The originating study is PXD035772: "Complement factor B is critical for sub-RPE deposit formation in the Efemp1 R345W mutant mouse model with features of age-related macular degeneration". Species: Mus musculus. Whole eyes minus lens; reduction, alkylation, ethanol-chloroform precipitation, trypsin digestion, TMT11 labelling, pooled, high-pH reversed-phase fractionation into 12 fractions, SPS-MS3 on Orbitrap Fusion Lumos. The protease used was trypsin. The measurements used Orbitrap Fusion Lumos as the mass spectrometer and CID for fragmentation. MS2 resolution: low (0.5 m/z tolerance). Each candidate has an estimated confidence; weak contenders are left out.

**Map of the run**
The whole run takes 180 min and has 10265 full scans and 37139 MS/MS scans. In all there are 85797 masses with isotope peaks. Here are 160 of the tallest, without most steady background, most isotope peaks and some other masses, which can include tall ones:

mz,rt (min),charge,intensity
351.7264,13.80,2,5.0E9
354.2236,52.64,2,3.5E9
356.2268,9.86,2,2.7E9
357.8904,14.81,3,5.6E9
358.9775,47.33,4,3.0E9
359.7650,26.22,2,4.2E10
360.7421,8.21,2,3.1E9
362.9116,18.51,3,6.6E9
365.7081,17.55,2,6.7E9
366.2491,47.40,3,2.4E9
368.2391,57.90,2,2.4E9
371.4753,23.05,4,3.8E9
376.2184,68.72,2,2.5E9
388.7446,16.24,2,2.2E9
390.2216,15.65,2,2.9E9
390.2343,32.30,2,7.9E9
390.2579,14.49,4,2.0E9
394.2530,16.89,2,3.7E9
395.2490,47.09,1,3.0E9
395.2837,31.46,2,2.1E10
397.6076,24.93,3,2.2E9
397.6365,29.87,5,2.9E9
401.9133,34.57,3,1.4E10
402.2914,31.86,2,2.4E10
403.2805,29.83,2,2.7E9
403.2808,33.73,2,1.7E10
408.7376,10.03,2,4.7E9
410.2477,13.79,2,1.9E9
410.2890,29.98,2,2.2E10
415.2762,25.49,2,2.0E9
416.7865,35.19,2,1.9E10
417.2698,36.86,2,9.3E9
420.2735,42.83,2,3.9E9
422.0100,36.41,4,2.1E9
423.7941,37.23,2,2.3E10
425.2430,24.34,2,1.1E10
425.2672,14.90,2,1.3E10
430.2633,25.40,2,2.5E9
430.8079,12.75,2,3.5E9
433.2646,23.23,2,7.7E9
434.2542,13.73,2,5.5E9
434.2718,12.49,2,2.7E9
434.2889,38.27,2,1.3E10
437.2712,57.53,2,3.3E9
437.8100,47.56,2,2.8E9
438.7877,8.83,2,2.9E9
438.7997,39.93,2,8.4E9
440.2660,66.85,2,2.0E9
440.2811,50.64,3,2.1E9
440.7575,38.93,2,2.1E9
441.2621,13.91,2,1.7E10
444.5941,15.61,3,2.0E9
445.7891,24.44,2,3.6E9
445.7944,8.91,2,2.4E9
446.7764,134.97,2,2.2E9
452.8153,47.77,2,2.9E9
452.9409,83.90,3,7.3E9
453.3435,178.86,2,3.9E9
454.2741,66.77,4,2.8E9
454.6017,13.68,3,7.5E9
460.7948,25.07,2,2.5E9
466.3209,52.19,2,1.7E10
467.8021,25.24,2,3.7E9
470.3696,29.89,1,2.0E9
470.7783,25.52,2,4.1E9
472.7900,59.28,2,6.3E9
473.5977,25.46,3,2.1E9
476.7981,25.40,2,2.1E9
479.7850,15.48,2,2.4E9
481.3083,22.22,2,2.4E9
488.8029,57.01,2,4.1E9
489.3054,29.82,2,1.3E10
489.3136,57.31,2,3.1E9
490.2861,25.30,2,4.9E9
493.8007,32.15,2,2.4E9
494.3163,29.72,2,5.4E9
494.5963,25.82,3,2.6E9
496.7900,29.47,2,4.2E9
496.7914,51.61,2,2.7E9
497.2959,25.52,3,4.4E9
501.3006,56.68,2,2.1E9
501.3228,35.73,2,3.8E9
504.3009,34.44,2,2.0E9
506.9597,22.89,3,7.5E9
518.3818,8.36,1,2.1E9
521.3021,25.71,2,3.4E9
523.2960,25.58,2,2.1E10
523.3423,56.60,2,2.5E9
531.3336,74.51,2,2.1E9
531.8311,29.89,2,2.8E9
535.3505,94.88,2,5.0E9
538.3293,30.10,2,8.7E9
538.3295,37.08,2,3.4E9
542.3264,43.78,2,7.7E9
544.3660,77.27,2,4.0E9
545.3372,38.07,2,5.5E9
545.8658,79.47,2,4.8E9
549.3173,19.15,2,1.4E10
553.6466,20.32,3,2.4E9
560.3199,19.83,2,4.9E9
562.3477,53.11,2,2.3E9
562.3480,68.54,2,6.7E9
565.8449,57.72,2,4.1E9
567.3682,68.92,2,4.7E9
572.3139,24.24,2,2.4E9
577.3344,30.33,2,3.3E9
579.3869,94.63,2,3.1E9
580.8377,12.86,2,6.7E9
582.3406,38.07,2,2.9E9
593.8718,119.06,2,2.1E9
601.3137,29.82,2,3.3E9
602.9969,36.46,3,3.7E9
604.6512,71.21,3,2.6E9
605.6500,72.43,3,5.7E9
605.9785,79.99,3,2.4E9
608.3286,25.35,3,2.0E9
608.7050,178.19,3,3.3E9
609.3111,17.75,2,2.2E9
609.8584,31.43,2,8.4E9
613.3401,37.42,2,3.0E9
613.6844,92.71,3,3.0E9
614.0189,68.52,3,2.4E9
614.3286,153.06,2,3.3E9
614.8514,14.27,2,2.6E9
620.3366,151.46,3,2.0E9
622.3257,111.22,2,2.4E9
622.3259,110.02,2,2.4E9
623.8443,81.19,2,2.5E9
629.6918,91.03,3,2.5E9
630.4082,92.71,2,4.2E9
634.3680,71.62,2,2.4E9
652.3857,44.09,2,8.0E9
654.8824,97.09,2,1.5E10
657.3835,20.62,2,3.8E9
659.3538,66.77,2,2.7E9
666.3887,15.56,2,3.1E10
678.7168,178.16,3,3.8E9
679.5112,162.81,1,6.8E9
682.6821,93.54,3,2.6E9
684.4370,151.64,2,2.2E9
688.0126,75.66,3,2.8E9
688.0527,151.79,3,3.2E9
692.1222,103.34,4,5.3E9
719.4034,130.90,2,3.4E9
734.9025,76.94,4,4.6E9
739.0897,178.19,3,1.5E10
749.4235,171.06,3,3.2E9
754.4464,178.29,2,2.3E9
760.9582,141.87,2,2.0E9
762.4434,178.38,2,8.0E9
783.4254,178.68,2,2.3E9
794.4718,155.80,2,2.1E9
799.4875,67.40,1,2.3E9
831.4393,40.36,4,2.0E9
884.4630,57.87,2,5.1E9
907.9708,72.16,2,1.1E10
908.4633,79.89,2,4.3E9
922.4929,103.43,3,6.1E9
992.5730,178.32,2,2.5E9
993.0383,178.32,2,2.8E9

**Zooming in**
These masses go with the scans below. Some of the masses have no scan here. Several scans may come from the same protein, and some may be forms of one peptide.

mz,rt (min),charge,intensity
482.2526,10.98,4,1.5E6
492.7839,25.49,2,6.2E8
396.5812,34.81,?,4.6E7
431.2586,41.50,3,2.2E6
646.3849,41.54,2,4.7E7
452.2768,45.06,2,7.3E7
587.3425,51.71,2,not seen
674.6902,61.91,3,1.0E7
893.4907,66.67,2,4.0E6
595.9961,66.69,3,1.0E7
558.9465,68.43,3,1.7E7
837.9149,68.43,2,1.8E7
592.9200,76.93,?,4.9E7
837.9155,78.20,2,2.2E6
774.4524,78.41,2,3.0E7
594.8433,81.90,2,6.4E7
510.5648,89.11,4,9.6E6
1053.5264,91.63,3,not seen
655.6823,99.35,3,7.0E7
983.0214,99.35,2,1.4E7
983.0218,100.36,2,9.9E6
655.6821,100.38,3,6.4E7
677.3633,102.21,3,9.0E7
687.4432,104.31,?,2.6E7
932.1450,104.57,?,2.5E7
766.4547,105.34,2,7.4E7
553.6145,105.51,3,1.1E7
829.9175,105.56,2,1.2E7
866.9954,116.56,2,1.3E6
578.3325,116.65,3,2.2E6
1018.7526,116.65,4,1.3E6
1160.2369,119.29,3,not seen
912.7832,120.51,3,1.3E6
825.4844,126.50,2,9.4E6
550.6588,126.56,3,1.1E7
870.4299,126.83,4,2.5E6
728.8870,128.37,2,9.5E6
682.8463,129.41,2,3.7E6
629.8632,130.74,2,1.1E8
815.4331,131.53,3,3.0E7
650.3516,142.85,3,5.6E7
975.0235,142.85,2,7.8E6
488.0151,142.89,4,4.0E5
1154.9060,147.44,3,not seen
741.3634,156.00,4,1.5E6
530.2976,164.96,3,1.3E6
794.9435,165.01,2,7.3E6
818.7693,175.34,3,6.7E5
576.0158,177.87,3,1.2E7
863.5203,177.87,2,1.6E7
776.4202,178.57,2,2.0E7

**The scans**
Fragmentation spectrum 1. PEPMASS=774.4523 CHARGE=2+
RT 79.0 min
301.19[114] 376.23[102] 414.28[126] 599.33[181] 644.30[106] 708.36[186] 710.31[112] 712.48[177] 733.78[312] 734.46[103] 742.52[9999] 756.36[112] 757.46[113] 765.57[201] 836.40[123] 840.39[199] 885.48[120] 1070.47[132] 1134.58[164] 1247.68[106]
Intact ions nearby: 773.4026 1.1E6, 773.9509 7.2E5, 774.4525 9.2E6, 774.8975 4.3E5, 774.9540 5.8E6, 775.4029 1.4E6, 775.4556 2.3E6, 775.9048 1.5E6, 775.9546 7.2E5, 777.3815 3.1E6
Peak identities:
376.23  y1
708.36  y4
301.19  b1
414.28  b2
599.33  b4
765.57  parent-H2O++
Peptide: [TMT6plex]-ALGQLQGQM[Oxidation]K[TMT6plex] [high]
From: Myosin, heavy chain 15 (Myh15, E9Q264)

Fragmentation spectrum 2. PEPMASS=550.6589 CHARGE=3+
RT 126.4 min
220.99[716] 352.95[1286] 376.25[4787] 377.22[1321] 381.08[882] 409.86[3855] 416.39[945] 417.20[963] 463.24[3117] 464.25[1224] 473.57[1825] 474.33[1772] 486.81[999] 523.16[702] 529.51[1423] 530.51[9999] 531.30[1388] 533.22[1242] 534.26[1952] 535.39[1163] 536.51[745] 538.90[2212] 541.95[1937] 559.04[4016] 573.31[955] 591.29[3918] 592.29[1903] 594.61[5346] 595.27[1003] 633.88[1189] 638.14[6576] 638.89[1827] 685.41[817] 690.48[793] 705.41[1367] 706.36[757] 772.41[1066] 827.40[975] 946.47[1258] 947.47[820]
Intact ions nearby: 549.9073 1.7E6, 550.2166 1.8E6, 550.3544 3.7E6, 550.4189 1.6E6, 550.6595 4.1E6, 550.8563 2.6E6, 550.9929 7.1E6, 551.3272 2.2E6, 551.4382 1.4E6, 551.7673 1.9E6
Peak identities:
376.25  y1
463.24  y2
534.26  y3
591.29  y4
417.20  y6++
705.41  b5
409.86  b6++
946.47  b7
530.51  b8++
559.04  b9++
594.61  b10++
638.14  b11++
573.31  y4-H2O
473.57  y7++ or b7++
377.22  y1 13C
464.25  y2 13C
592.29  y4 13C
706.36  b5 13C
947.47  b7 13C
Peptide: [TMT6plex]-SPYAGLQLGASK[TMT6plex] [very high]
From: Tripartite motif-containing protein 29 (Trim29, Q8R2Q0)

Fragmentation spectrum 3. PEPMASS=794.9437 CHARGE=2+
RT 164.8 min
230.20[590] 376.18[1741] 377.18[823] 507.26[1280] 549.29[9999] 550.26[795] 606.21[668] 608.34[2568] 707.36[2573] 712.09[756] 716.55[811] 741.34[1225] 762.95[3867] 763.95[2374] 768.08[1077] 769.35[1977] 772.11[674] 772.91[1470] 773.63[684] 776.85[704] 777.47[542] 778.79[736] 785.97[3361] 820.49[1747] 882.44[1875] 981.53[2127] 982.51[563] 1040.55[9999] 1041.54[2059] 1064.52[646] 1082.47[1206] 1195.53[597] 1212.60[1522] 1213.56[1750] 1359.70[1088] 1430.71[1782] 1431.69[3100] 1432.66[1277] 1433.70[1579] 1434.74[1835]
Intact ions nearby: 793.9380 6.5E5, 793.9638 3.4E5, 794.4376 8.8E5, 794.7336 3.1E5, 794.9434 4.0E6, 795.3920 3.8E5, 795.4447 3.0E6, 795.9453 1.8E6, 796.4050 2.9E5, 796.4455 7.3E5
Peak identities:
376.18  y1
507.26  y2
608.34  y3
707.36  y4
820.49  y5
1040.55  y7
1212.60  y9
377.18  b1
549.29  b3
606.21  b4
769.35  b5
882.44  b6
981.53  b7
1082.47  b8
1213.56  b9
1064.52  b8-H2O
741.34  a5
785.97  parent-H2O++
550.26  b3 13C
982.51  b7 13C
1041.54  y7 13C
Peptide: [TMT6plex]-FGDGYIVTMK[TMT6plex] [very high]
From: Retinal-specific phospholipid-transporting ATPase ABCA4 (Abca4, O35600)

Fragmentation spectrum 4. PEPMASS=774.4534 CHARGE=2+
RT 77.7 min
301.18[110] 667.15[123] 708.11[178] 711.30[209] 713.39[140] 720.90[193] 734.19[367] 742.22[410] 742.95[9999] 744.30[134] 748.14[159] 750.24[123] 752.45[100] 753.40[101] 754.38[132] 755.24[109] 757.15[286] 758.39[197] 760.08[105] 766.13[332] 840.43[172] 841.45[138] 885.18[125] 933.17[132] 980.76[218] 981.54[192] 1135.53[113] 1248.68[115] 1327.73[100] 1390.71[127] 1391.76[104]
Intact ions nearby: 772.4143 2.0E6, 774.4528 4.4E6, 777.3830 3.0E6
Peak identities:
766.13  parent-NH3++
Peptide: [TMT6plex]-ALGQLQGQM[Oxidation]K[TMT6plex] [low]
From: Myosin, heavy chain 15 (Myh15, E9Q264), if the peptide is right

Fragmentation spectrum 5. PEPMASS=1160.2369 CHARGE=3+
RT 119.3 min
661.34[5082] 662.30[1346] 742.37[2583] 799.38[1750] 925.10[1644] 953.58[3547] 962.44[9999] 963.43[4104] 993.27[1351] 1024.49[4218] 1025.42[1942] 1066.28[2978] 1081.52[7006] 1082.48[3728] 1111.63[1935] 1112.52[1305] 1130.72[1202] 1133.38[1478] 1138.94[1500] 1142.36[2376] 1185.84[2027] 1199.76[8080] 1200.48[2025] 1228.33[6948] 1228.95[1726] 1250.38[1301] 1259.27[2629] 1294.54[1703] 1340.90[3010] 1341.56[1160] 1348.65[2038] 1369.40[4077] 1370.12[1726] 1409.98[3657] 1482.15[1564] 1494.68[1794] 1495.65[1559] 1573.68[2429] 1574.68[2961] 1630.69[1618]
Peak identities:
661.34  y4
962.44  y7
1294.54  y10
1494.68  y12
925.10  y16++
953.58  y17++
1066.28  y19++
1199.76  y22++
1228.33  y23++
1340.90  y25++
1369.40  y26++
1482.15  y29++
742.37  b6
799.38  b7
1024.49  b9
1081.52  b10
1348.65  b13
1573.68  b15
1630.69  b16
993.27  b20++
1185.84  b24++
1259.27  b25++
1409.98  b28++
1250.38  b25-H2O++
662.30  y4 13C
963.43  y7 13C
1025.42  b9 13C
1082.48  b10 13C
1495.65  y12 13C
1574.68  b15 13C
Peptide: [TMT6plex]-GETGPAGPQGPP[Oxidation]GPQGPSGLSIQGM[Oxidation]P[Oxidation]GMP[Oxidation]GDK[TMT6plex] [very low]
From: Collagen alpha-1(XIV) chain (Col14a1, Q80X19), if the peptide is right

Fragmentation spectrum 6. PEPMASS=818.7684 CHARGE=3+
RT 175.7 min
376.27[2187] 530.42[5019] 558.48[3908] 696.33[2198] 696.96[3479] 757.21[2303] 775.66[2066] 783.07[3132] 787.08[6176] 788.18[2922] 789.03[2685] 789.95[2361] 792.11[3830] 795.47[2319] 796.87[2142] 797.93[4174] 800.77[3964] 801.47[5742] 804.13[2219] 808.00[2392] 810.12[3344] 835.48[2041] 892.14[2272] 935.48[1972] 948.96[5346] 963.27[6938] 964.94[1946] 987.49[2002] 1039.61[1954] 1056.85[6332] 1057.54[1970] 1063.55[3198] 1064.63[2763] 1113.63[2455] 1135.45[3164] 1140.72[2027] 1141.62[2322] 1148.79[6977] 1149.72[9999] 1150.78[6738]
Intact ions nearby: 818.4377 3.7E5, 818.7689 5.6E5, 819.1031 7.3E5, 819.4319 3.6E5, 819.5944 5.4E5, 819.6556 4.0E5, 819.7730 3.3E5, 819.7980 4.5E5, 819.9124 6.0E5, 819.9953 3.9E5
Peak identities:
376.27  y1
530.42  y3
558.48  y8++
696.33  y10++
948.96  y14++
1056.85  y16++
835.48  b5
1063.55  b7
963.27  b14++
Peptide: [TMT6plex]-ISEYIVEFEGNREEPGK[TMT6plex] [very high]
From: Neural cell adhesion molecule L1-like protein (Chl1, P70232)

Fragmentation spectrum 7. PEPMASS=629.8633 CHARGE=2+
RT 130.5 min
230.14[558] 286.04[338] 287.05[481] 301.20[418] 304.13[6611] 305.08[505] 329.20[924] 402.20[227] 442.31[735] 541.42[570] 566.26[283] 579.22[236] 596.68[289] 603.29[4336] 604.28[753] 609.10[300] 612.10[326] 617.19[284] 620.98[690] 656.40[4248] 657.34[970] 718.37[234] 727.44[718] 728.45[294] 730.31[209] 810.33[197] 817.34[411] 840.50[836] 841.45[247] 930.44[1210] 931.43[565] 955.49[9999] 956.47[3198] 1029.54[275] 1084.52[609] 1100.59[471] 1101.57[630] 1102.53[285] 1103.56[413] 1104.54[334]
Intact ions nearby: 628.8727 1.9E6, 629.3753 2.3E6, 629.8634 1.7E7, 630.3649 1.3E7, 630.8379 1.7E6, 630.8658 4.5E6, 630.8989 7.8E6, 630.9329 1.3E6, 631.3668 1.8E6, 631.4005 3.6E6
Peak identities:
304.13  y2
603.29  y5
718.37  y6
817.34  y7
930.44  y8
329.20  b1
442.31  b2
541.42  b3
656.40  b4
727.44  b5
840.50  b6
955.49  b7
1084.52  b8
286.04  y2-H2O
287.05  y2-NH3
402.20  y3-NH3
301.20  a1
620.98  parent-H2O++
604.28  y5 13C
657.34  b4 13C
728.45  b5 13C
841.45  b6 13C
931.43  y8 13C
956.47  b7 13C
Peptide: [TMT6plex]-VIVDALDER [very high]
From: Tripartite motif-containing protein 29 (Trim29, Q8R2Q0)

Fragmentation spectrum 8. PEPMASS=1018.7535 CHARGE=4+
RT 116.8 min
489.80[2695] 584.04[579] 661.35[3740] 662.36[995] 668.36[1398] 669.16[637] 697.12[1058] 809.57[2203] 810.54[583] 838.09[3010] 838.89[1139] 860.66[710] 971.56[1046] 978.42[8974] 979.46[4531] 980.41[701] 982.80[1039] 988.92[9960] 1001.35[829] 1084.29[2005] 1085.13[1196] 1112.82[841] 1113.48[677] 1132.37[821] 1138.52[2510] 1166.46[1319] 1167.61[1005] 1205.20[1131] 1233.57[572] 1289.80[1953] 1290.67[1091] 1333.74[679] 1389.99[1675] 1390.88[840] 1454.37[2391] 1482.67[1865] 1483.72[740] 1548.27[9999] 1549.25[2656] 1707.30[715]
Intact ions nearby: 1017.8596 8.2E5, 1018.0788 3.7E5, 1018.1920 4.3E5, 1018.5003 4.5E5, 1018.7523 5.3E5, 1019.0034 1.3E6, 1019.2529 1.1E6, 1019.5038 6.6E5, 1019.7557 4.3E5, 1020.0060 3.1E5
Peak identities:
661.35  y4
978.42  y7
489.80  y7++
1166.46  y9
668.36  b12++
697.12  b13++
809.57  b15++
838.09  b16++
971.56  b19++
1084.29  b21++
1112.82  b22++
1233.57  b25++
1289.80  b26++
1389.99  b28++
1482.67  b30++
662.36  y4 13C
979.46  y7 13C
Peptide: [TMT6plex]-GPEGPRGETGPAGPQGPP[Oxidation]GPQGPSGLSIQGMP[Oxidation]GM[Oxidation]P[Oxidation]GDK[TMT6plex] [very low]
From: Collagen alpha-1(XIV) chain (Col14a1, Q80X19), if the peptide is right

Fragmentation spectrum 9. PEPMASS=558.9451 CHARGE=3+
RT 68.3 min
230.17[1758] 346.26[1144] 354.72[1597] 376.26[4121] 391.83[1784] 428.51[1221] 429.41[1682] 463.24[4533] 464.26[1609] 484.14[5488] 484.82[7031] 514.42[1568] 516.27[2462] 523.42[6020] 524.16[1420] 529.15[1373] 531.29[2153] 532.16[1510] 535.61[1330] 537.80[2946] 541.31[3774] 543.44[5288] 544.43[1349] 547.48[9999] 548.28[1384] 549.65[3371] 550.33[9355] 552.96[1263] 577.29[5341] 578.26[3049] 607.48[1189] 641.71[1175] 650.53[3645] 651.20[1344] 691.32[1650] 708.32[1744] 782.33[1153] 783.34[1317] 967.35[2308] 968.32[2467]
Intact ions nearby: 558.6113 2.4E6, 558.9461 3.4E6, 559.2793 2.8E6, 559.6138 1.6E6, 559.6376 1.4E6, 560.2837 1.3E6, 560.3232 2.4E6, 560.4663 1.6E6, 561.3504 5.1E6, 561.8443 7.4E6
Peak identities:
376.26  y1
463.24  y2
577.29  y3
708.32  y4
354.72  y4++
782.33  b4
967.35  b6
484.14  b6++
549.65  b7++
650.53  b9++
691.32  y4-NH3
552.96  parent-H2O+++
464.26  y2 13C
Peptide: [TMT6plex]-EFEM[Oxidation]GQMNSK[TMT6plex] [very high]
From: Myosin, heavy chain 15 (Myh15, E9Q264)

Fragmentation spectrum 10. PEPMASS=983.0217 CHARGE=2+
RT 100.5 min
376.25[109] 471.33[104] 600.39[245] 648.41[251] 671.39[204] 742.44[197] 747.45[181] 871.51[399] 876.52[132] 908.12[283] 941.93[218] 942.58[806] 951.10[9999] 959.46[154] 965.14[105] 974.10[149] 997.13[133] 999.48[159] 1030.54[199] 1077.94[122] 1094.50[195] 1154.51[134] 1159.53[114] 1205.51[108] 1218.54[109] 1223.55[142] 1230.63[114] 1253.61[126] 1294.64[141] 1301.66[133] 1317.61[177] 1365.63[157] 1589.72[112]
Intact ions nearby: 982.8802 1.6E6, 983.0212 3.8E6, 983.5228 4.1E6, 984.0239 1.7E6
Peak identities:
376.25  y1
648.41  y4
747.45  y5
876.52  y6
471.33  b2
600.39  b3
671.39  b4
742.44  b5
871.51  b6
942.58  b7
1218.54  b9
1317.61  b10
Peptide: [TMT6plex]-LQEAAEAM[Oxidation]EVSNAK[TMT6plex] [very high]
From: Myosin, heavy chain 15 (Myh15, E9Q264)

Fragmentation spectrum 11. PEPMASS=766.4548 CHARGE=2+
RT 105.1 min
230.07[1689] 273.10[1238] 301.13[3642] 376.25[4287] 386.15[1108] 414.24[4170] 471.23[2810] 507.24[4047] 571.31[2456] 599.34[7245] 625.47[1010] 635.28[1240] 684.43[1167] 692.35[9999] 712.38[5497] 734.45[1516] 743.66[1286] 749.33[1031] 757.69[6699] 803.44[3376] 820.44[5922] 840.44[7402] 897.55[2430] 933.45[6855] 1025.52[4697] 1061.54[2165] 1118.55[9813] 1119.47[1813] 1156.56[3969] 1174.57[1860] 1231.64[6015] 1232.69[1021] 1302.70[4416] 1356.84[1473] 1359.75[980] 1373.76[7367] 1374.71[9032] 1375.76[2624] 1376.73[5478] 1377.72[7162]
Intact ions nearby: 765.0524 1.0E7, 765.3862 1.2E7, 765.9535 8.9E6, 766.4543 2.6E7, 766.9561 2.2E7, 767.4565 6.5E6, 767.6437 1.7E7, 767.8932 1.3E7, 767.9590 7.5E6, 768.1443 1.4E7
Relative to scan 1, the neutral mass is about 16.00 Da lighter. Recurring here: that scan's b1, b2, b4 and y1. Moved by the same mass: that scan's y4 to 692.35.
Peak identities:
376.25  y1
507.24  y2
635.28  y3
692.35  y4
820.44  y5
933.45  y6
1061.54  y7
1118.55  y8
1231.64  y9
301.13  b1
414.24  b2
471.23  b3
599.34  b4
712.38  b5
840.44  b6
897.55  b7
1025.52  b8
1156.56  b9
273.10  a1
386.15  a2
571.31  a4
684.43  a5
757.69  parent-H2O++
1119.47  y8 13C
1232.69  y9 13C
Peptide: [TMT6plex]-ALGQLQGQMK[TMT6plex] [very high]
From: Myosin, heavy chain 15 (Myh15, E9Q264)

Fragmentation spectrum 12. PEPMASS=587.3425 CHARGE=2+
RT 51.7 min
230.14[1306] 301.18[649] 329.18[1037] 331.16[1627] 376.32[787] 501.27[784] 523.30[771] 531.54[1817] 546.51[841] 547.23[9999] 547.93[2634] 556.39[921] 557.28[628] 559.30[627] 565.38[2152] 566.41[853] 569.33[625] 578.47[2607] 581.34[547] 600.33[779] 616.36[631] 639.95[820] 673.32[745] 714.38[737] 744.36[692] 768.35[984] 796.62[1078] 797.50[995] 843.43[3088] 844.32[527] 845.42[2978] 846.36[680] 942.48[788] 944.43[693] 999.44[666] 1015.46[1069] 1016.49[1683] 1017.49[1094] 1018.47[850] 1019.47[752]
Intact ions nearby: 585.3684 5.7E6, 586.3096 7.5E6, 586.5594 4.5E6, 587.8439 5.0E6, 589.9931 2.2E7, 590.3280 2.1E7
Peak identities:
331.16  y3
673.32  y6
744.36  y7
845.42  y8
329.18  b1
501.27  b3
600.33  b4
714.38  b5
843.43  b6
942.48  b7
999.44  b8
301.18  a1
578.47  parent-H2O++
844.32  b6 13C
846.36  y8 13C
Peptide: [TMT6plex]-VTAVNEVGR [very high]
From: Neural cell adhesion molecule L1-like protein (Chl1, P70232)

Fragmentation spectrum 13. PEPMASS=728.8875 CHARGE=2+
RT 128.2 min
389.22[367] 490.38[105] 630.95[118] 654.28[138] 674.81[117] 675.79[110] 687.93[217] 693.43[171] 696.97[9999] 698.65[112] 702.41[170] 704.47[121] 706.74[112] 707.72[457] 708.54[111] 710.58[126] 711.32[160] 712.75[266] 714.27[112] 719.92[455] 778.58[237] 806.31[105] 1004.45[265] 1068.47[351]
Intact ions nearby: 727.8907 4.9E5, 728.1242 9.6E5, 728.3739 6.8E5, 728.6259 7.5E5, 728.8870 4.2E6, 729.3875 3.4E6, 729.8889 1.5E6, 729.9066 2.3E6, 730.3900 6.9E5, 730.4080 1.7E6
Peak identities:
389.22  y3
1068.47  b7
778.58  a5
719.92  parent-H2O++
Peptide: [TMT6plex]-TLSQFM[Oxidation]DTLR [low]
From: Retinal-specific phospholipid-transporting ATPase ABCA4 (Abca4, O35600), if the peptide is right

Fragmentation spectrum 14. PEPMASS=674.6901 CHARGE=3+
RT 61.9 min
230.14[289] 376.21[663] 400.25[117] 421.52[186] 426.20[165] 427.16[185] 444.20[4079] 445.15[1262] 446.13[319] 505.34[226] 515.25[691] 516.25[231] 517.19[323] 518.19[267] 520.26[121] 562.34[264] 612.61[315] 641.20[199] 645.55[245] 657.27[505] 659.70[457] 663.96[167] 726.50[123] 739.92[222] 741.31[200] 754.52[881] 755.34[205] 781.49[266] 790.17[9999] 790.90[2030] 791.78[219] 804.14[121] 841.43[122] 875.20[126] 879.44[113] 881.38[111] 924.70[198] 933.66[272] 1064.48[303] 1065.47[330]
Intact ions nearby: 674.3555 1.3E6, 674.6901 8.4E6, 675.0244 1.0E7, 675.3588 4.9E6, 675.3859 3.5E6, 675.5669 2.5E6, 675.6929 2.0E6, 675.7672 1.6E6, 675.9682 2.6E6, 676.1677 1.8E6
Peak identities:
444.20  y4
754.52  y15++
515.25  b3
790.17  b14++
445.15  y4 13C
516.25  b3 13C
Peptide: [TMT6plex]-GIDGLRGP[Oxidation]P[Oxidation]GPQGDP[Oxidation]GVR [very low]; [TMT6plex]-GIDGLRGPP[Oxidation]GP[Oxidation]QGDP[Oxidation]GVR [very low]
The fragments leave the site open.
From: Collagen alpha-1(VII) chain (Col7a1, Q63870), if the peptide is right

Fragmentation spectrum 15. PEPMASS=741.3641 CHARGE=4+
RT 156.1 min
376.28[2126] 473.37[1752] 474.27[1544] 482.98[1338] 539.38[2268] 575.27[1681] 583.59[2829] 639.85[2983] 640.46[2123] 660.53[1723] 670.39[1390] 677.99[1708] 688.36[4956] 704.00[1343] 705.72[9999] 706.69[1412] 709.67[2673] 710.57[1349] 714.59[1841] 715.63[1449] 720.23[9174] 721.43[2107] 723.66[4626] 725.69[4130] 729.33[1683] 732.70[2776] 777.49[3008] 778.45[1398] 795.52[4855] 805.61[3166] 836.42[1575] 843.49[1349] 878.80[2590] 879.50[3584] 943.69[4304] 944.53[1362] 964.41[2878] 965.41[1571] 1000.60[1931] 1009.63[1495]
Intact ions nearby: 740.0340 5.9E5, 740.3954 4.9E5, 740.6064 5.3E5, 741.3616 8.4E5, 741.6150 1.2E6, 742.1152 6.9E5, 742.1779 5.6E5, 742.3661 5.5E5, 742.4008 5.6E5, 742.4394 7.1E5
Peak identities:
376.28  y1
583.59  y8++
639.85  y9++
705.72  y10++
805.61  y12++
878.80  y13++
943.69  y14++
836.42  b5
964.41  b6
777.49  b11++
965.41  b6 13C
Peptide: [TMT6plex]-SW[Trp->Kynurenin]EEAQLEM[Oxidation]EAMLEDTGLHHK[TMT6plex] [very low]
From: Retinal-specific phospholipid-transporting ATPase ABCA4 (Abca4, O35600), if the peptide is right

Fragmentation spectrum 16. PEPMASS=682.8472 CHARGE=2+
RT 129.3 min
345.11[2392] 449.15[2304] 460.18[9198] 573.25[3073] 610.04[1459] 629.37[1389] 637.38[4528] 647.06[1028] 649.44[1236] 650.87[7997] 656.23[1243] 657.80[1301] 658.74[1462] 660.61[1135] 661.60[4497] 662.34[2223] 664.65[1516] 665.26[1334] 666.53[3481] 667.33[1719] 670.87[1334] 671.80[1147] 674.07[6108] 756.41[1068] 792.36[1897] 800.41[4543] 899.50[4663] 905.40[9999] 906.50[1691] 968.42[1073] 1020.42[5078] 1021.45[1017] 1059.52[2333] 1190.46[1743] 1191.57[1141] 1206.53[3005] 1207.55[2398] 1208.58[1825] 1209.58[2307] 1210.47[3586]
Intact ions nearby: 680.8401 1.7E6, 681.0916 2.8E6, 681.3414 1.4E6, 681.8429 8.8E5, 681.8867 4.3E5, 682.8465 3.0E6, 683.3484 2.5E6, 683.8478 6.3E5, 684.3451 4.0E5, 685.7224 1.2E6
Peak identities:
792.36  y6
905.40  y7
1020.42  y8
345.11  b1
460.18  b2
573.25  b3
800.41  b5
899.50  b6
1059.52  b7
1190.46  b8
449.15  y3-NH3
674.07  parent-H2O++
906.50  y7 13C
1021.45  y8 13C
1191.57  b8 13C
Peptide: [TMT6plex]-DDLLNVC[Carbamidomethyl]MR [very high]
From: Tripartite motif-containing protein 29 (Trim29, Q8R2Q0)

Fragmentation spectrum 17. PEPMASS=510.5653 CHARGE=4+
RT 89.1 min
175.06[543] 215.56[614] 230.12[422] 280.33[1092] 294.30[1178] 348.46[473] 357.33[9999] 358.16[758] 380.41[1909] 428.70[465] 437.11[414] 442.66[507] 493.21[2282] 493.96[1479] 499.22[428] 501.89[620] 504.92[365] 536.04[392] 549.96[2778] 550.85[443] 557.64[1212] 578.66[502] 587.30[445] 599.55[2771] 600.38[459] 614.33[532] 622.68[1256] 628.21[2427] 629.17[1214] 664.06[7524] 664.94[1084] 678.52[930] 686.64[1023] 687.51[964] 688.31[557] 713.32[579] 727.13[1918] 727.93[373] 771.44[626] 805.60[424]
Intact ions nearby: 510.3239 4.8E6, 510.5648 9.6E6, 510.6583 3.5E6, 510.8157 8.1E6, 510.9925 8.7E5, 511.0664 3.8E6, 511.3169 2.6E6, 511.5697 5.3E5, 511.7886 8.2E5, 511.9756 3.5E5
Peak identities:
175.06  y1
280.33  y4++
713.32  y6
357.33  y6++
578.66  y10++
628.21  y11++
678.52  y12++
727.13  y13++
587.30  b1
294.30  b1++
493.21  b5++
549.96  b6++
599.55  b7++
664.06  b8++
805.60  b11++
622.68  b13+++
Peptide: [TMT6plex]-K[TMT6plex]PTVTIVEPGEVRR [very high]
From: Tripartite motif-containing protein 29 (Trim29, Q8R2Q0)

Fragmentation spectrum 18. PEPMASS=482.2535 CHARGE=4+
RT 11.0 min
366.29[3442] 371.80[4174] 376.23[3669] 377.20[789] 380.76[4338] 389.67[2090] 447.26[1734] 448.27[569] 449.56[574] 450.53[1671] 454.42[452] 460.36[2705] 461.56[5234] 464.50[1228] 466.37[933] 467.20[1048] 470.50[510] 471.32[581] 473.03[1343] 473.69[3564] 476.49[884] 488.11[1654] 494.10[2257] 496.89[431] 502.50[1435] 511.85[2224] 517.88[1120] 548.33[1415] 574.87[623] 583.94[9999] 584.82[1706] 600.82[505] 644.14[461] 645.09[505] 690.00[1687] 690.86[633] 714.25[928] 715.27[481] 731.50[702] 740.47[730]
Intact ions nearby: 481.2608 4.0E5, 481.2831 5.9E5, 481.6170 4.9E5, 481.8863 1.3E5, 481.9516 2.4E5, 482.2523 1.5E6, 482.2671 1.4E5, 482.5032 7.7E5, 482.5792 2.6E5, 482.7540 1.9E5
Peak identities:
376.23  y1
447.26  y2
380.76  y5++
473.69  y7++
583.94  b8++
690.00  b10++
460.36  b10+++
740.47  b11++
494.10  b11+++
517.88  b12+++
548.33  y3 or b7++
377.20  y1 13C
448.27  y2 13C
Peptide: [TMT6plex]-TQM[Oxidation]HTHNAPDTAK[TMT6plex] [high]
From: Nucleolus and neural progenitor protein (Nepro, Q8R2U2)

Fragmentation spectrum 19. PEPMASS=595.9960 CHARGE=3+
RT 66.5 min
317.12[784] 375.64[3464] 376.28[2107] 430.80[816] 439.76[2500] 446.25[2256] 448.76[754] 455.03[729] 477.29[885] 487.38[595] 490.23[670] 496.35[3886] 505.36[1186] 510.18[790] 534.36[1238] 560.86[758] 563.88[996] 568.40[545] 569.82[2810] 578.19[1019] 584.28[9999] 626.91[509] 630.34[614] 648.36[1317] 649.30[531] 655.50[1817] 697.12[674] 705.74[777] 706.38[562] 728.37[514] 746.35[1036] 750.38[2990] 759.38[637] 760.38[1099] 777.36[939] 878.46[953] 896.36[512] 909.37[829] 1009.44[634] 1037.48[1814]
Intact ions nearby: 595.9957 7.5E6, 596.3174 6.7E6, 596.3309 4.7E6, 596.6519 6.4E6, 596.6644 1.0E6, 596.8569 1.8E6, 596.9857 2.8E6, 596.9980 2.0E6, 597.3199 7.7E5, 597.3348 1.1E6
Peak identities:
376.28  y1
477.29  y2
534.36  y3
648.36  y4
777.36  y5
446.25  y6++
317.12  b1
568.40  b4
896.36  b8
448.76  b8++
1009.44  b9
505.36  b9++
569.82  b10++
626.91  b11++
655.50  b12++
705.74  b13++
630.34  y4-H2O
759.38  y5-H2O
760.38  y5-NH3
878.46  b8-H2O
439.76  b8-H2O++
496.35  b9-H2O++
560.86  b10-H2O++
649.30  y4 13C
Peptide: [TMT6plex]-SPPGPSGSLENGTK[TMT6plex] [very high]
From: Tripartite motif-containing protein 29 (Trim29, Q8R2Q0)

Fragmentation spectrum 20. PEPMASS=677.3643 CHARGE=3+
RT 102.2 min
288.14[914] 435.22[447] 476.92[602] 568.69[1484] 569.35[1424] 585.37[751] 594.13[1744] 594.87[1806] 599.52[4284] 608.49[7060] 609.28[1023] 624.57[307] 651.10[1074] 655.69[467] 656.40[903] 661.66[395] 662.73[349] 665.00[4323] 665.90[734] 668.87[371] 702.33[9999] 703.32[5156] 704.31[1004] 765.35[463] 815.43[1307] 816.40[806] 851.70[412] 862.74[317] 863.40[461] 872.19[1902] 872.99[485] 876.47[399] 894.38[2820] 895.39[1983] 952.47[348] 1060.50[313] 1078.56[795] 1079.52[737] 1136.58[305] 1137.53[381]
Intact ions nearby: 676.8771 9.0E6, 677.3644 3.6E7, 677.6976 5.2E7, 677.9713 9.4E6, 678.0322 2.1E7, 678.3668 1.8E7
Peak identities:
288.14  y2
702.33  y6
815.43  y7
952.47  y8
476.92  y8++
1136.58  y10
568.69  y10++
894.38  b6
1078.56  b8
608.49  b9++
665.00  b10++
872.19  b14++
876.47  b6-H2O
1060.50  b8-H2O
599.52  b9-H2O++
703.32  y6 13C
816.40  y7 13C
895.39  b6 13C
Peptide: [TMT6plex]-VTAYTEPSHIPSTELR [high]
From: Collagen alpha-1(VII) chain (Col7a1, Q63870)

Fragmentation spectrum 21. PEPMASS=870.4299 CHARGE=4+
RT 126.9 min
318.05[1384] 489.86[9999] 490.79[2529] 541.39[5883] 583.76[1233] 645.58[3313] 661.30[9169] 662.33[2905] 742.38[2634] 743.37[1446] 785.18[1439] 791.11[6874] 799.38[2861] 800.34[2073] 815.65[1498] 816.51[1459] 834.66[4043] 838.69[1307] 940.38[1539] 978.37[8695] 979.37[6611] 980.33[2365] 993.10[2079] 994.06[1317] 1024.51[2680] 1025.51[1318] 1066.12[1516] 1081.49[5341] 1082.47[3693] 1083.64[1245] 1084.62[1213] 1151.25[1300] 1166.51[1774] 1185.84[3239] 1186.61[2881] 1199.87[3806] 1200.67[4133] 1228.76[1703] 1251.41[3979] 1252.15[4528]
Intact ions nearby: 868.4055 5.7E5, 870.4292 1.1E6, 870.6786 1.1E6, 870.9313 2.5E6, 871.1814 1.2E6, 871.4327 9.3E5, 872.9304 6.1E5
Peak identities:
661.30  y4
978.37  y7
489.86  y7++
1166.51  y9
583.76  y9++
1066.12  y19++
1151.25  y21++
1199.87  y22++
742.38  b6
799.38  b7
1024.51  b9
1081.49  b10
541.39  b10++
993.10  b20++
1185.84  b24++
1251.41  b25++
662.33  y4 13C
743.37  b6 13C
979.37  y7 13C
1025.51  b9 13C
1082.47  b10 13C
Peptide: [TMT6plex]-GETGPAGPQGPP[Oxidation]GPQGPSGLSIQGMP[Oxidation]GM[Oxidation]P[Oxidation]GDK[TMT6plex] [very low]
From: Collagen alpha-1(XIV) chain (Col14a1, Q80X19), if the peptide is right

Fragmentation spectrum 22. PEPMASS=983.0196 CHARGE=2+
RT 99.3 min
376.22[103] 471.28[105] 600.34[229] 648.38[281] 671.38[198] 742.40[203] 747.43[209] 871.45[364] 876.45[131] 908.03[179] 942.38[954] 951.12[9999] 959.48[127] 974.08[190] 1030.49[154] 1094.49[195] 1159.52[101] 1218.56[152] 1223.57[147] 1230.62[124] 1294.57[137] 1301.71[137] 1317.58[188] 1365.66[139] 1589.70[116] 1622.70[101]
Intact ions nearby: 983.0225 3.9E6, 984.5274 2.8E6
The same precursor as scan 10. Recurring here: scan 10's b6, b7, b9, b10, y1, y4, y5 and y6.
Peak identities:
376.22  y1
648.38  y4
747.43  y5
876.45  y6
471.28  b2
600.34  b3
671.38  b4
742.40  b5
871.45  b6
942.38  b7
1218.56  b9
1317.58  b10
1589.70  b13
Peptide: [TMT6plex]-LQEAAEAM[Oxidation]EVSNAK[TMT6plex] [very high]
From: Myosin, heavy chain 15 (Myh15, E9Q264)

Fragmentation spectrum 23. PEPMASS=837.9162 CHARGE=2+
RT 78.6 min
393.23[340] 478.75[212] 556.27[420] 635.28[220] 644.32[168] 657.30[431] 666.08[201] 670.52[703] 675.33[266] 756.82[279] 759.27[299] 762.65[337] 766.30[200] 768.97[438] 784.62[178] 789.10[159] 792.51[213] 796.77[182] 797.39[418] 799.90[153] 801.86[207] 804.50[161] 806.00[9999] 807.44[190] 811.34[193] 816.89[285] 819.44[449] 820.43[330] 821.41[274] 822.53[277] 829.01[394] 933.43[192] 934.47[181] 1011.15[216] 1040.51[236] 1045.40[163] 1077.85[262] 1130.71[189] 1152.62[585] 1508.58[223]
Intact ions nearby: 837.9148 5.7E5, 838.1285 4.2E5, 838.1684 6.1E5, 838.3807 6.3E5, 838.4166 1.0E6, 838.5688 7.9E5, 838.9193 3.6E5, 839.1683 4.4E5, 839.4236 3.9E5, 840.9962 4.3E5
Peak identities:
1040.51  y7
635.28  b3
766.30  b4
1152.62  y8-NH3
933.43  b6-H2O
829.01  parent-H2O++
Peptide: [TMT6plex]-EFEMGQM[Oxidation]NSK[TMT6plex] [low]
From: Myosin, heavy chain 15 (Myh15, E9Q264), if the peptide is right

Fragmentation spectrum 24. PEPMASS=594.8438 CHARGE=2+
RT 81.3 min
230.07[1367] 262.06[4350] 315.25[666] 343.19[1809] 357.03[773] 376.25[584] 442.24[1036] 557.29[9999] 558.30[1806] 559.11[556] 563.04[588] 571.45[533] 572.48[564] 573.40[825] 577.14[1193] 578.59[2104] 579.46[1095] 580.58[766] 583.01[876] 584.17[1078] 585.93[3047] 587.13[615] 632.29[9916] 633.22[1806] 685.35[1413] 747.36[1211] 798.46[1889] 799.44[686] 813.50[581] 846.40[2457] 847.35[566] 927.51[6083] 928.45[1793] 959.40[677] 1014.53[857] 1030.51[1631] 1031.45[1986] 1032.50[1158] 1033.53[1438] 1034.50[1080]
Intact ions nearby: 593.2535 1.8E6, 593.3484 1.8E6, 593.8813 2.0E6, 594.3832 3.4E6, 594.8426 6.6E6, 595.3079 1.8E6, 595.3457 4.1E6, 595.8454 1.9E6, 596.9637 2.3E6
Peak identities:
262.06  y2
632.29  y6
747.36  y7
846.40  y8
343.19  b1
442.24  b2
557.29  b3
685.35  b5
798.46  b6
927.51  b7
1014.53  b8
315.25  a1
585.93  parent-H2O++
558.30  b3 13C
633.22  y6 13C
799.44  b6 13C
847.35  y8 13C
928.45  b7 13C
Peptide: [TMT6plex]-LVDAGIESR [very high]
From: Collagen alpha-1(VII) chain (Col7a1, Q63870)

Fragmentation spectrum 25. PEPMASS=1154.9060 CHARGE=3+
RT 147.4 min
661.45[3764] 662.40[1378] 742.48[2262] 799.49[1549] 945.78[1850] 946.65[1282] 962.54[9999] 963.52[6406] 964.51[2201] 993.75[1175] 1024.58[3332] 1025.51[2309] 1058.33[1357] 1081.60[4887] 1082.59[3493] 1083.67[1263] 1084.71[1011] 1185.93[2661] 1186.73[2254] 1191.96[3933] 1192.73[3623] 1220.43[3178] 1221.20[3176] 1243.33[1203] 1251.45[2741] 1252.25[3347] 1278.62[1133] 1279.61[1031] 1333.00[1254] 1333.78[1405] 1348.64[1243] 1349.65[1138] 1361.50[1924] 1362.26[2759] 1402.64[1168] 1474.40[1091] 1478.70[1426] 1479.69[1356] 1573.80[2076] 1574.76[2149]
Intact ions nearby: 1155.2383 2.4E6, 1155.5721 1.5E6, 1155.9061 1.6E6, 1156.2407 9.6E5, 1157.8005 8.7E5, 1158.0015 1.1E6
Peak identities:
661.45  y4
962.54  y7
1278.62  y10
1478.70  y12
945.78  y17++
1058.33  y19++
1191.96  y22++
1220.43  y23++
1333.00  y25++
1361.50  y26++
742.48  b6
799.49  b7
1024.58  b9
1081.60  b10
1348.64  b13
1573.80  b15
1185.93  b24++
1251.45  b25++
662.40  y4 13C
963.52  y7 13C
1025.51  b9 13C
1082.59  b10 13C
1279.61  y10 13C
1349.65  b13 13C
1479.69  y12 13C
1574.76  b15 13C
Peptide: [TMT6plex]-GETGPAGPQGPP[Oxidation]GPQGPSGLSIQGMP[Oxidation]GMP[Oxidation]GDK[TMT6plex] [very low]; [TMT6plex]-GETGPAGPQGPP[Oxidation]GPQGPSGLSIQGMPGM[Oxidation]P[Oxidation]GDK[TMT6plex] [very low]
The fragments leave the site open.
From: Collagen alpha-1(XIV) chain (Col14a1, Q80X19), if the peptide is right

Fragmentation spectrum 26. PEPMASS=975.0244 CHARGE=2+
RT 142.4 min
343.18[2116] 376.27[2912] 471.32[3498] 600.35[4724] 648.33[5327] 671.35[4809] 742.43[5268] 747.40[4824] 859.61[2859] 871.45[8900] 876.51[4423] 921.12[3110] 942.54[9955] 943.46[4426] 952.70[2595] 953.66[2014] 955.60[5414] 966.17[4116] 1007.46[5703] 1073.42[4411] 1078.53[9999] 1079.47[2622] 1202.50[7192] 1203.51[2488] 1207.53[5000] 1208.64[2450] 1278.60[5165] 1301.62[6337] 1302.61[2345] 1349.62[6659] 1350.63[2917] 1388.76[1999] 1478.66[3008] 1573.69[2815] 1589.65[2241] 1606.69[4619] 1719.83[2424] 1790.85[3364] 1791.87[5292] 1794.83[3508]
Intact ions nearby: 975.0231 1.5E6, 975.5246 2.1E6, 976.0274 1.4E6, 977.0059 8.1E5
Compared with scan 22, this peptide measures about 15.99 Da lighter. Recurring here: that scan's b4, b5, b6, b7, y1, y4, y5 and y6. Shifted by that mass: scan 22's b9 to 1202.50, b10 to 1301.62, b13 to 1573.69.
Peak identities:
376.27  y1
648.33  y4
747.40  y5
876.51  y6
1007.46  y7
1078.53  y8
1207.53  y9
1278.60  y10
1349.62  y11
1478.66  y12
1606.69  y13
343.18  b1
471.32  b2
600.35  b3
671.35  b4
742.43  b5
871.45  b6
942.54  b7
1073.42  b8
1202.50  b9
1301.62  b10
1388.76  b11
1573.69  b13
1589.65  y13-NH3
966.17  parent-H2O++
943.46  b7 13C
1079.47  y8 13C
1203.51  b9 13C
1208.64  y9 13C
1302.61  b10 13C
1350.63  y11 13C
Peptide: [TMT6plex]-LQEAAEAMEVSNAK[TMT6plex] [very high]
From: Myosin, heavy chain 15 (Myh15, E9Q264)

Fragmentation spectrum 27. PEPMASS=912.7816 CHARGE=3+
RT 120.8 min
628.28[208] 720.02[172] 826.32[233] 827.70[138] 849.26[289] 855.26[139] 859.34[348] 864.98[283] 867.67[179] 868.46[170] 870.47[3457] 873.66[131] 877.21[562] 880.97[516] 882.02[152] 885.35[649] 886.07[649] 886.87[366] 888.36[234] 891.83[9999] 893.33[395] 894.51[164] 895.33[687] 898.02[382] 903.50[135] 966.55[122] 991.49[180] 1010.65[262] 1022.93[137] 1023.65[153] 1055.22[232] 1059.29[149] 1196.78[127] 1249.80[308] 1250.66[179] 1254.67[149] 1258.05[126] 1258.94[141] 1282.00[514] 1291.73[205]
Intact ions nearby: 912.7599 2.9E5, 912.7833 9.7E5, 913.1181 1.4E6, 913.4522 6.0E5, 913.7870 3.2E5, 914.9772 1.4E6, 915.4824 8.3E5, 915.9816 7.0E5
Peak identities: no assignments
Peptide: none found

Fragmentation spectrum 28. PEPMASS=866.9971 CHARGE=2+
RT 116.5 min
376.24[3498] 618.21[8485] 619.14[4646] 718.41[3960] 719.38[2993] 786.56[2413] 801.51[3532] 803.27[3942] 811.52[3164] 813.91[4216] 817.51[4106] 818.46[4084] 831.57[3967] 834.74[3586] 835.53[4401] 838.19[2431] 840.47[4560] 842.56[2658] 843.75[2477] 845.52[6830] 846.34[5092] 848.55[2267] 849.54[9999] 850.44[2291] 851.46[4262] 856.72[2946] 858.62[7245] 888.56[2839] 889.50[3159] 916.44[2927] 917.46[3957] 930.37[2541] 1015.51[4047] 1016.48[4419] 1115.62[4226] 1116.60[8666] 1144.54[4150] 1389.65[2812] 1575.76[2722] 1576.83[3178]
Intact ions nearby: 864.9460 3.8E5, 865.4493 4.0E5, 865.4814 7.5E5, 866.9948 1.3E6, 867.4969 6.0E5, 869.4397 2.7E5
Peak identities:
376.24  y1
718.41  y4
817.51  y5
888.56  y6
1115.62  y8
618.21  b4
845.52  b6
916.44  b7
1015.51  b8
Peptide: [TMT6plex]-DASDNLAVQTLK[TMT6plex] [high]
From: eIF-2-alpha kinase GCN2 (Eif2ak4, Q9QZ05)

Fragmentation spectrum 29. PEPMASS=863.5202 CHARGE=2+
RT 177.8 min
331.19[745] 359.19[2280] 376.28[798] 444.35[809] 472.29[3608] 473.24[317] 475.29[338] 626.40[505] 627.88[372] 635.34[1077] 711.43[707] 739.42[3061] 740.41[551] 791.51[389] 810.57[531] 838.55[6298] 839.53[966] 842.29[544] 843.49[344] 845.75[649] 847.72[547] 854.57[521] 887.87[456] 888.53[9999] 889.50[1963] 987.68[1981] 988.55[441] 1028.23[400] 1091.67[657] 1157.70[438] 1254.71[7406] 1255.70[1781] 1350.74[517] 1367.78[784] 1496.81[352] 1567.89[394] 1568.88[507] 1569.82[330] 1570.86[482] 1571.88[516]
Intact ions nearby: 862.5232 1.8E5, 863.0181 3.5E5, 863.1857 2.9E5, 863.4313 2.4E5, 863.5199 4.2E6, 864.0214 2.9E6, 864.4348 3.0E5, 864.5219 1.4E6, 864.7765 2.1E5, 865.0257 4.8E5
Peak identities:
376.28  y1
475.29  y2
635.34  y3
791.51  y5
888.53  y6
987.68  y7
1157.70  y9
1254.71  y10
627.88  y10++
1367.78  y11
359.19  b1
472.29  b2
626.40  b4
739.42  b5
838.55  b6
1091.67  b9
331.19  a1
444.35  a2
711.43  a5
810.57  a6
854.57  parent-H2O++
473.24  b2 13C
740.41  b5 13C
839.53  b6 13C
889.50  y6 13C
988.55  y7 13C
1255.70  y10 13C
Peptide: [TMT6plex]-ELPGLVPGVC[Carbamidomethyl]VK[TMT6plex] [very high]
From: Retinal-specific phospholipid-transporting ATPase ABCA4 (Abca4, O35600)

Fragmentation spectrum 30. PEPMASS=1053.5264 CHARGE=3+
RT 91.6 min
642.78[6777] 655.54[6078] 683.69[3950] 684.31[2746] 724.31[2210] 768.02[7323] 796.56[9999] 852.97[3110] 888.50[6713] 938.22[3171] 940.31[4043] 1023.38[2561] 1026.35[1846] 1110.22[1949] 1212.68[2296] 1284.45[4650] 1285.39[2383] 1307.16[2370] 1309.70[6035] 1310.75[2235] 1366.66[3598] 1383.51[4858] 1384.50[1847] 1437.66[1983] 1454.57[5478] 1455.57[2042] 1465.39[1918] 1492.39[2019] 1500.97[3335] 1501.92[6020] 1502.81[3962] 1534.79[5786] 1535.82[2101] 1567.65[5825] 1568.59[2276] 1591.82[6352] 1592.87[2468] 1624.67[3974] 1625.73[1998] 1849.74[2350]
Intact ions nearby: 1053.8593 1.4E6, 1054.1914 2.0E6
Peak identities:
1212.68  y10
1309.70  y11
655.54  y11++
1366.66  y12
1437.66  y13
1534.79  y14
768.02  y14++
1591.82  y15
796.56  y15++
852.97  y16++
888.50  y17++
938.22  y18++
1110.22  y21++
724.31  b4
940.31  b6
1284.45  b9
1383.51  b10
1454.57  b11
1567.65  b12
1624.67  b13
1849.74  b16
1307.16  b24++
1023.38  b7-H2O
684.31  y4-H2O or y12++
1285.39  b9 13C
1310.75  y11 13C
1384.50  b10 13C
1455.57  b11 13C
1535.82  y14 13C
1568.59  b12 13C
1592.87  y15 13C
1625.73  b13 13C
Peptide: [TMT6plex]-SC[Carbamidomethyl]SC[Carbamidomethyl]SETNEVALGPAGPP[Oxidation]GGP[Oxidation]GLRGP[Oxidation]K[TMT6plex] [very low]
From: Collagen alpha-1(XIV) chain (Col14a1, Q80X19), if the peptide is right

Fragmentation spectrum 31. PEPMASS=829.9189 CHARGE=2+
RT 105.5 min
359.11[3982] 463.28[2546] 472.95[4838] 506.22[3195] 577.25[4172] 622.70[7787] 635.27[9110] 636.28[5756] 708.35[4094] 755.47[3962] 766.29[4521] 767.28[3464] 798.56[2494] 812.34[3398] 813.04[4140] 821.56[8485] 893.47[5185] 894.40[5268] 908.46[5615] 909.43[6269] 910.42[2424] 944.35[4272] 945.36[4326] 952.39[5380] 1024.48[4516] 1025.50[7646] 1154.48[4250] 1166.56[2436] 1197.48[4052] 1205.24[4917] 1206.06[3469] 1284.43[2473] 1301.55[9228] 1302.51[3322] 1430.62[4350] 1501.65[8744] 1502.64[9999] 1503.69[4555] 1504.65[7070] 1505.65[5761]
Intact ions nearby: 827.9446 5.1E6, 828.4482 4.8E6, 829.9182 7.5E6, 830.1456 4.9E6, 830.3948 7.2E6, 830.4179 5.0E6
Against scan 9, the neutral mass is about 15.99 Da lighter. Shared peaks include that scan's y2 and y4. Shifted by that mass: scan 9's b4 to 766.29.
Peak identities:
463.28  y2
708.35  y4
893.47  y6
1024.48  y7
359.11  b1
506.22  b2
635.27  b3
766.29  b4
577.25  y3 or y8++
Peptide: [TMT6plex]-EFEMGQMNSK[TMT6plex] [very high]
From: Myosin, heavy chain 15 (Myh15, E9Q264)

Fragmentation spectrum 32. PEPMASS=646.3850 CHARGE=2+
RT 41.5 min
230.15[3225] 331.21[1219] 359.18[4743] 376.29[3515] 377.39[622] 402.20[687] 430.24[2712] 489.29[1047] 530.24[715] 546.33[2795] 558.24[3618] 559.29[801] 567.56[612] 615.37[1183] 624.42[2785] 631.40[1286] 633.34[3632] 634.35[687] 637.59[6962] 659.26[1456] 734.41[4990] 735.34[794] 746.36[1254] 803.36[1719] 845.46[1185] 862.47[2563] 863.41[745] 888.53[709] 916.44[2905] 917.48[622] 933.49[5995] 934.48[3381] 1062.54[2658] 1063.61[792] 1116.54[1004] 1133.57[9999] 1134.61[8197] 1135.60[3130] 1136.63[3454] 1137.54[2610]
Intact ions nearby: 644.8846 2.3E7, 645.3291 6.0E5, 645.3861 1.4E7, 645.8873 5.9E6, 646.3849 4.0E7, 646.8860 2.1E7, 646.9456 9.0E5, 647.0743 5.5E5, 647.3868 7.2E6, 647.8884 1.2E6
Peak identities:
376.29  y1
489.29  y2
546.33  y3
633.34  y4
734.41  y5
862.47  y6
933.49  y7
359.18  b1
430.24  b2
558.24  b3
659.26  b4
746.36  b5
803.36  b6
916.44  b7
615.37  y4-H2O
845.46  y6-NH3
331.21  a1
402.20  a2
530.24  a3
888.53  a7
637.59  parent-H2O++
377.39  y1 13C
559.29  b3 13C
634.35  y4 13C
735.34  y5 13C
863.41  y6 13C
917.48  b7 13C
934.48  y7 13C
Peptide: [TMT6plex]-EAQTSGLK[TMT6plex] [very high]
From: Collagen alpha-1(VII) chain (Col7a1, Q63870)

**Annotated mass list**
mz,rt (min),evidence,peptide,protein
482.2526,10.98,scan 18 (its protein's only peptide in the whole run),[TMT6plex]-TQM[Oxidation]HTHNAPDTAK[TMT6plex],Nepro (rests on one peptide)
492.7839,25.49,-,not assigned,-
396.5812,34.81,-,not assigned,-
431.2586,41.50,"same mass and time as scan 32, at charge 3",[TMT6plex]-EAQTSGLK[TMT6plex],Col7a1
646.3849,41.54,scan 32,[TMT6plex]-EAQTSGLK[TMT6plex],Col7a1
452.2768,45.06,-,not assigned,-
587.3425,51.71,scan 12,[TMT6plex]-VTAVNEVGR,Chl1
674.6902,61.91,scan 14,[TMT6plex]-GIDGLRGP[Oxidation]P[Oxidation]GPQGDP[Oxidation]GVR (only a guess),"Col7a1, if the peptide is right"
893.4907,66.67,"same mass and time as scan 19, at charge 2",[TMT6plex]-SPPGPSGSLENGTK[TMT6plex],Trim29
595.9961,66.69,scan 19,[TMT6plex]-SPPGPSGSLENGTK[TMT6plex],Trim29
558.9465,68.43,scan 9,[TMT6plex]-EFEM[Oxidation]GQMNSK[TMT6plex],Myh15
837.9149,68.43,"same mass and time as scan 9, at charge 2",[TMT6plex]-EFEM[Oxidation]GQMNSK[TMT6plex],Myh15
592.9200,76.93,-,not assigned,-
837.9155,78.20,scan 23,[TMT6plex]-EFEMGQM[Oxidation]NSK[TMT6plex] (uncertain),"Myh15, if the peptide is right"
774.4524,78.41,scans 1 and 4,[TMT6plex]-ALGQLQGQM[Oxidation]K[TMT6plex],Myh15
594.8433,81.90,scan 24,[TMT6plex]-LVDAGIESR,Col7a1
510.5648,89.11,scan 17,[TMT6plex]-K[TMT6plex]PTVTIVEPGEVRR,Trim29
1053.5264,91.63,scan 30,[TMT6plex]-SC[Carbamidomethyl]SC[Carbamidomethyl]SETNEVALGPAGPP[Oxidation]GGP[Oxidation]GLRGP[Oxidation]K[TMT6plex] (only a guess),"Col14a1, if the peptide is right"
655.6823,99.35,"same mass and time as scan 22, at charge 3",[TMT6plex]-LQEAAEAM[Oxidation]EVSNAK[TMT6plex],Myh15
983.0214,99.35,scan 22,[TMT6plex]-LQEAAEAM[Oxidation]EVSNAK[TMT6plex],Myh15
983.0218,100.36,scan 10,[TMT6plex]-LQEAAEAM[Oxidation]EVSNAK[TMT6plex],Myh15
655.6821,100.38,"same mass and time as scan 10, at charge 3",[TMT6plex]-LQEAAEAM[Oxidation]EVSNAK[TMT6plex],Myh15
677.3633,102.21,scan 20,[TMT6plex]-VTAYTEPSHIPSTELR,Col7a1
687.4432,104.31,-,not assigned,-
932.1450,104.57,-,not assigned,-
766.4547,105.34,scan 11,[TMT6plex]-ALGQLQGQMK[TMT6plex],Myh15
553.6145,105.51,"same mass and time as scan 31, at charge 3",[TMT6plex]-EFEMGQMNSK[TMT6plex],Myh15
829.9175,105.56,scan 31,[TMT6plex]-EFEMGQMNSK[TMT6plex],Myh15
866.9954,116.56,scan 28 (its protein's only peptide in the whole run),[TMT6plex]-DASDNLAVQTLK[TMT6plex],Eif2ak4 (rests on one peptide)
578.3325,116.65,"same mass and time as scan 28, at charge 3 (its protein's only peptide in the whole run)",[TMT6plex]-DASDNLAVQTLK[TMT6plex],Eif2ak4 (rests on one peptide)
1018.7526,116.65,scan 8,[TMT6plex]-GPEGPRGETGPAGPQGPP[Oxidation]GPQGPSGLSIQGMP[Oxidation]GM[Oxidation]P[Oxidation]GDK[TMT6plex] (only a guess),"Col14a1, if the peptide is right"
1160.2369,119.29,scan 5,[TMT6plex]-GETGPAGPQGPP[Oxidation]GPQGPSGLSIQGM[Oxidation]P[Oxidation]GMP[Oxidation]GDK[TMT6plex] (only a guess),"Col14a1, if the peptide is right"
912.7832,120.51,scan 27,not assigned,-
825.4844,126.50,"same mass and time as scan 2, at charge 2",[TMT6plex]-SPYAGLQLGASK[TMT6plex],Trim29
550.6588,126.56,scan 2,[TMT6plex]-SPYAGLQLGASK[TMT6plex],Trim29
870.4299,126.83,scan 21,[TMT6plex]-GETGPAGPQGPP[Oxidation]GPQGPSGLSIQGMP[Oxidation]GM[Oxidation]P[Oxidation]GDK[TMT6plex] (only a guess),"Col14a1, if the peptide is right"
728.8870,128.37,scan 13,[TMT6plex]-TLSQFM[Oxidation]DTLR (uncertain),"Abca4, if the peptide is right"
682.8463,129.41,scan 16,[TMT6plex]-DDLLNVC[Carbamidomethyl]MR,Trim29
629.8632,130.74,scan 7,[TMT6plex]-VIVDALDER,Trim29
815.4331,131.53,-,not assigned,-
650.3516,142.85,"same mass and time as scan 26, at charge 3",[TMT6plex]-LQEAAEAMEVSNAK[TMT6plex],Myh15
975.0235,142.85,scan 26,[TMT6plex]-LQEAAEAMEVSNAK[TMT6plex],Myh15
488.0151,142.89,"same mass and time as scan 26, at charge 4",[TMT6plex]-LQEAAEAMEVSNAK[TMT6plex],Myh15
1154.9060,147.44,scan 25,[TMT6plex]-GETGPAGPQGPP[Oxidation]GPQGPSGLSIQGMP[Oxidation]GMP[Oxidation]GDK[TMT6plex] (only a guess),"Col14a1, if the peptide is right"
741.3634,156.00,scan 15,[TMT6plex]-SW[Trp->Kynurenin]EEAQLEM[Oxidation]EAMLEDTGLHHK[TMT6plex] (only a guess),"Abca4, if the peptide is right"
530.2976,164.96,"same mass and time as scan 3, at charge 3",[TMT6plex]-FGDGYIVTMK[TMT6plex],Abca4
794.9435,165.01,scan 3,[TMT6plex]-FGDGYIVTMK[TMT6plex],Abca4
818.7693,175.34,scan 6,[TMT6plex]-ISEYIVEFEGNREEPGK[TMT6plex],Chl1
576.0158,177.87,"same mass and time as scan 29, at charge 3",[TMT6plex]-ELPGLVPGVC[Carbamidomethyl]VK[TMT6plex],Abca4
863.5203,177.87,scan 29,[TMT6plex]-ELPGLVPGVC[Carbamidomethyl]VK[TMT6plex],Abca4
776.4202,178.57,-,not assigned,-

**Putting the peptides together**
- Scans 1, 9, 10, 11, 22, 26 and 31: 3 peptides of Myosin, heavy chain 15 (Myh15, E9Q264). These scans cover residues 1075-1084, 1388-1401 and 1633-1642 of its 1925 residues. Scans 4 and 23 may belong here too.
- Scans 2, 7, 16, 17 and 19: 5 peptides of Tripartite motif-containing protein 29 (Trim29, Q8R2Q0). These scans cover residues 21-34, 104-115, 137-150, 345-353 and 414-422 of its 587 residues.
- Scans 3 and 29: 2 peptides of Retinal-specific phospholipid-transporting ATPase ABCA4 (Abca4, O35600). These scans cover residues 921-932 and 2160-2169 of its 2310 residues. Scans 13 and 15 may belong here too.
- Scans 6 and 12: 2 peptides of Neural cell adhesion molecule L1-like protein (Chl1, P70232). These scans cover residues 642-658 and 686-694 of its 1209 residues.
- Scans 20, 24 and 32: 3 peptides of Collagen alpha-1(VII) chain (Col7a1, Q63870). These scans cover residues 949-964, 1180-1187 and 1705-1713 of its 2944 residues. Scan 14 may belong here too.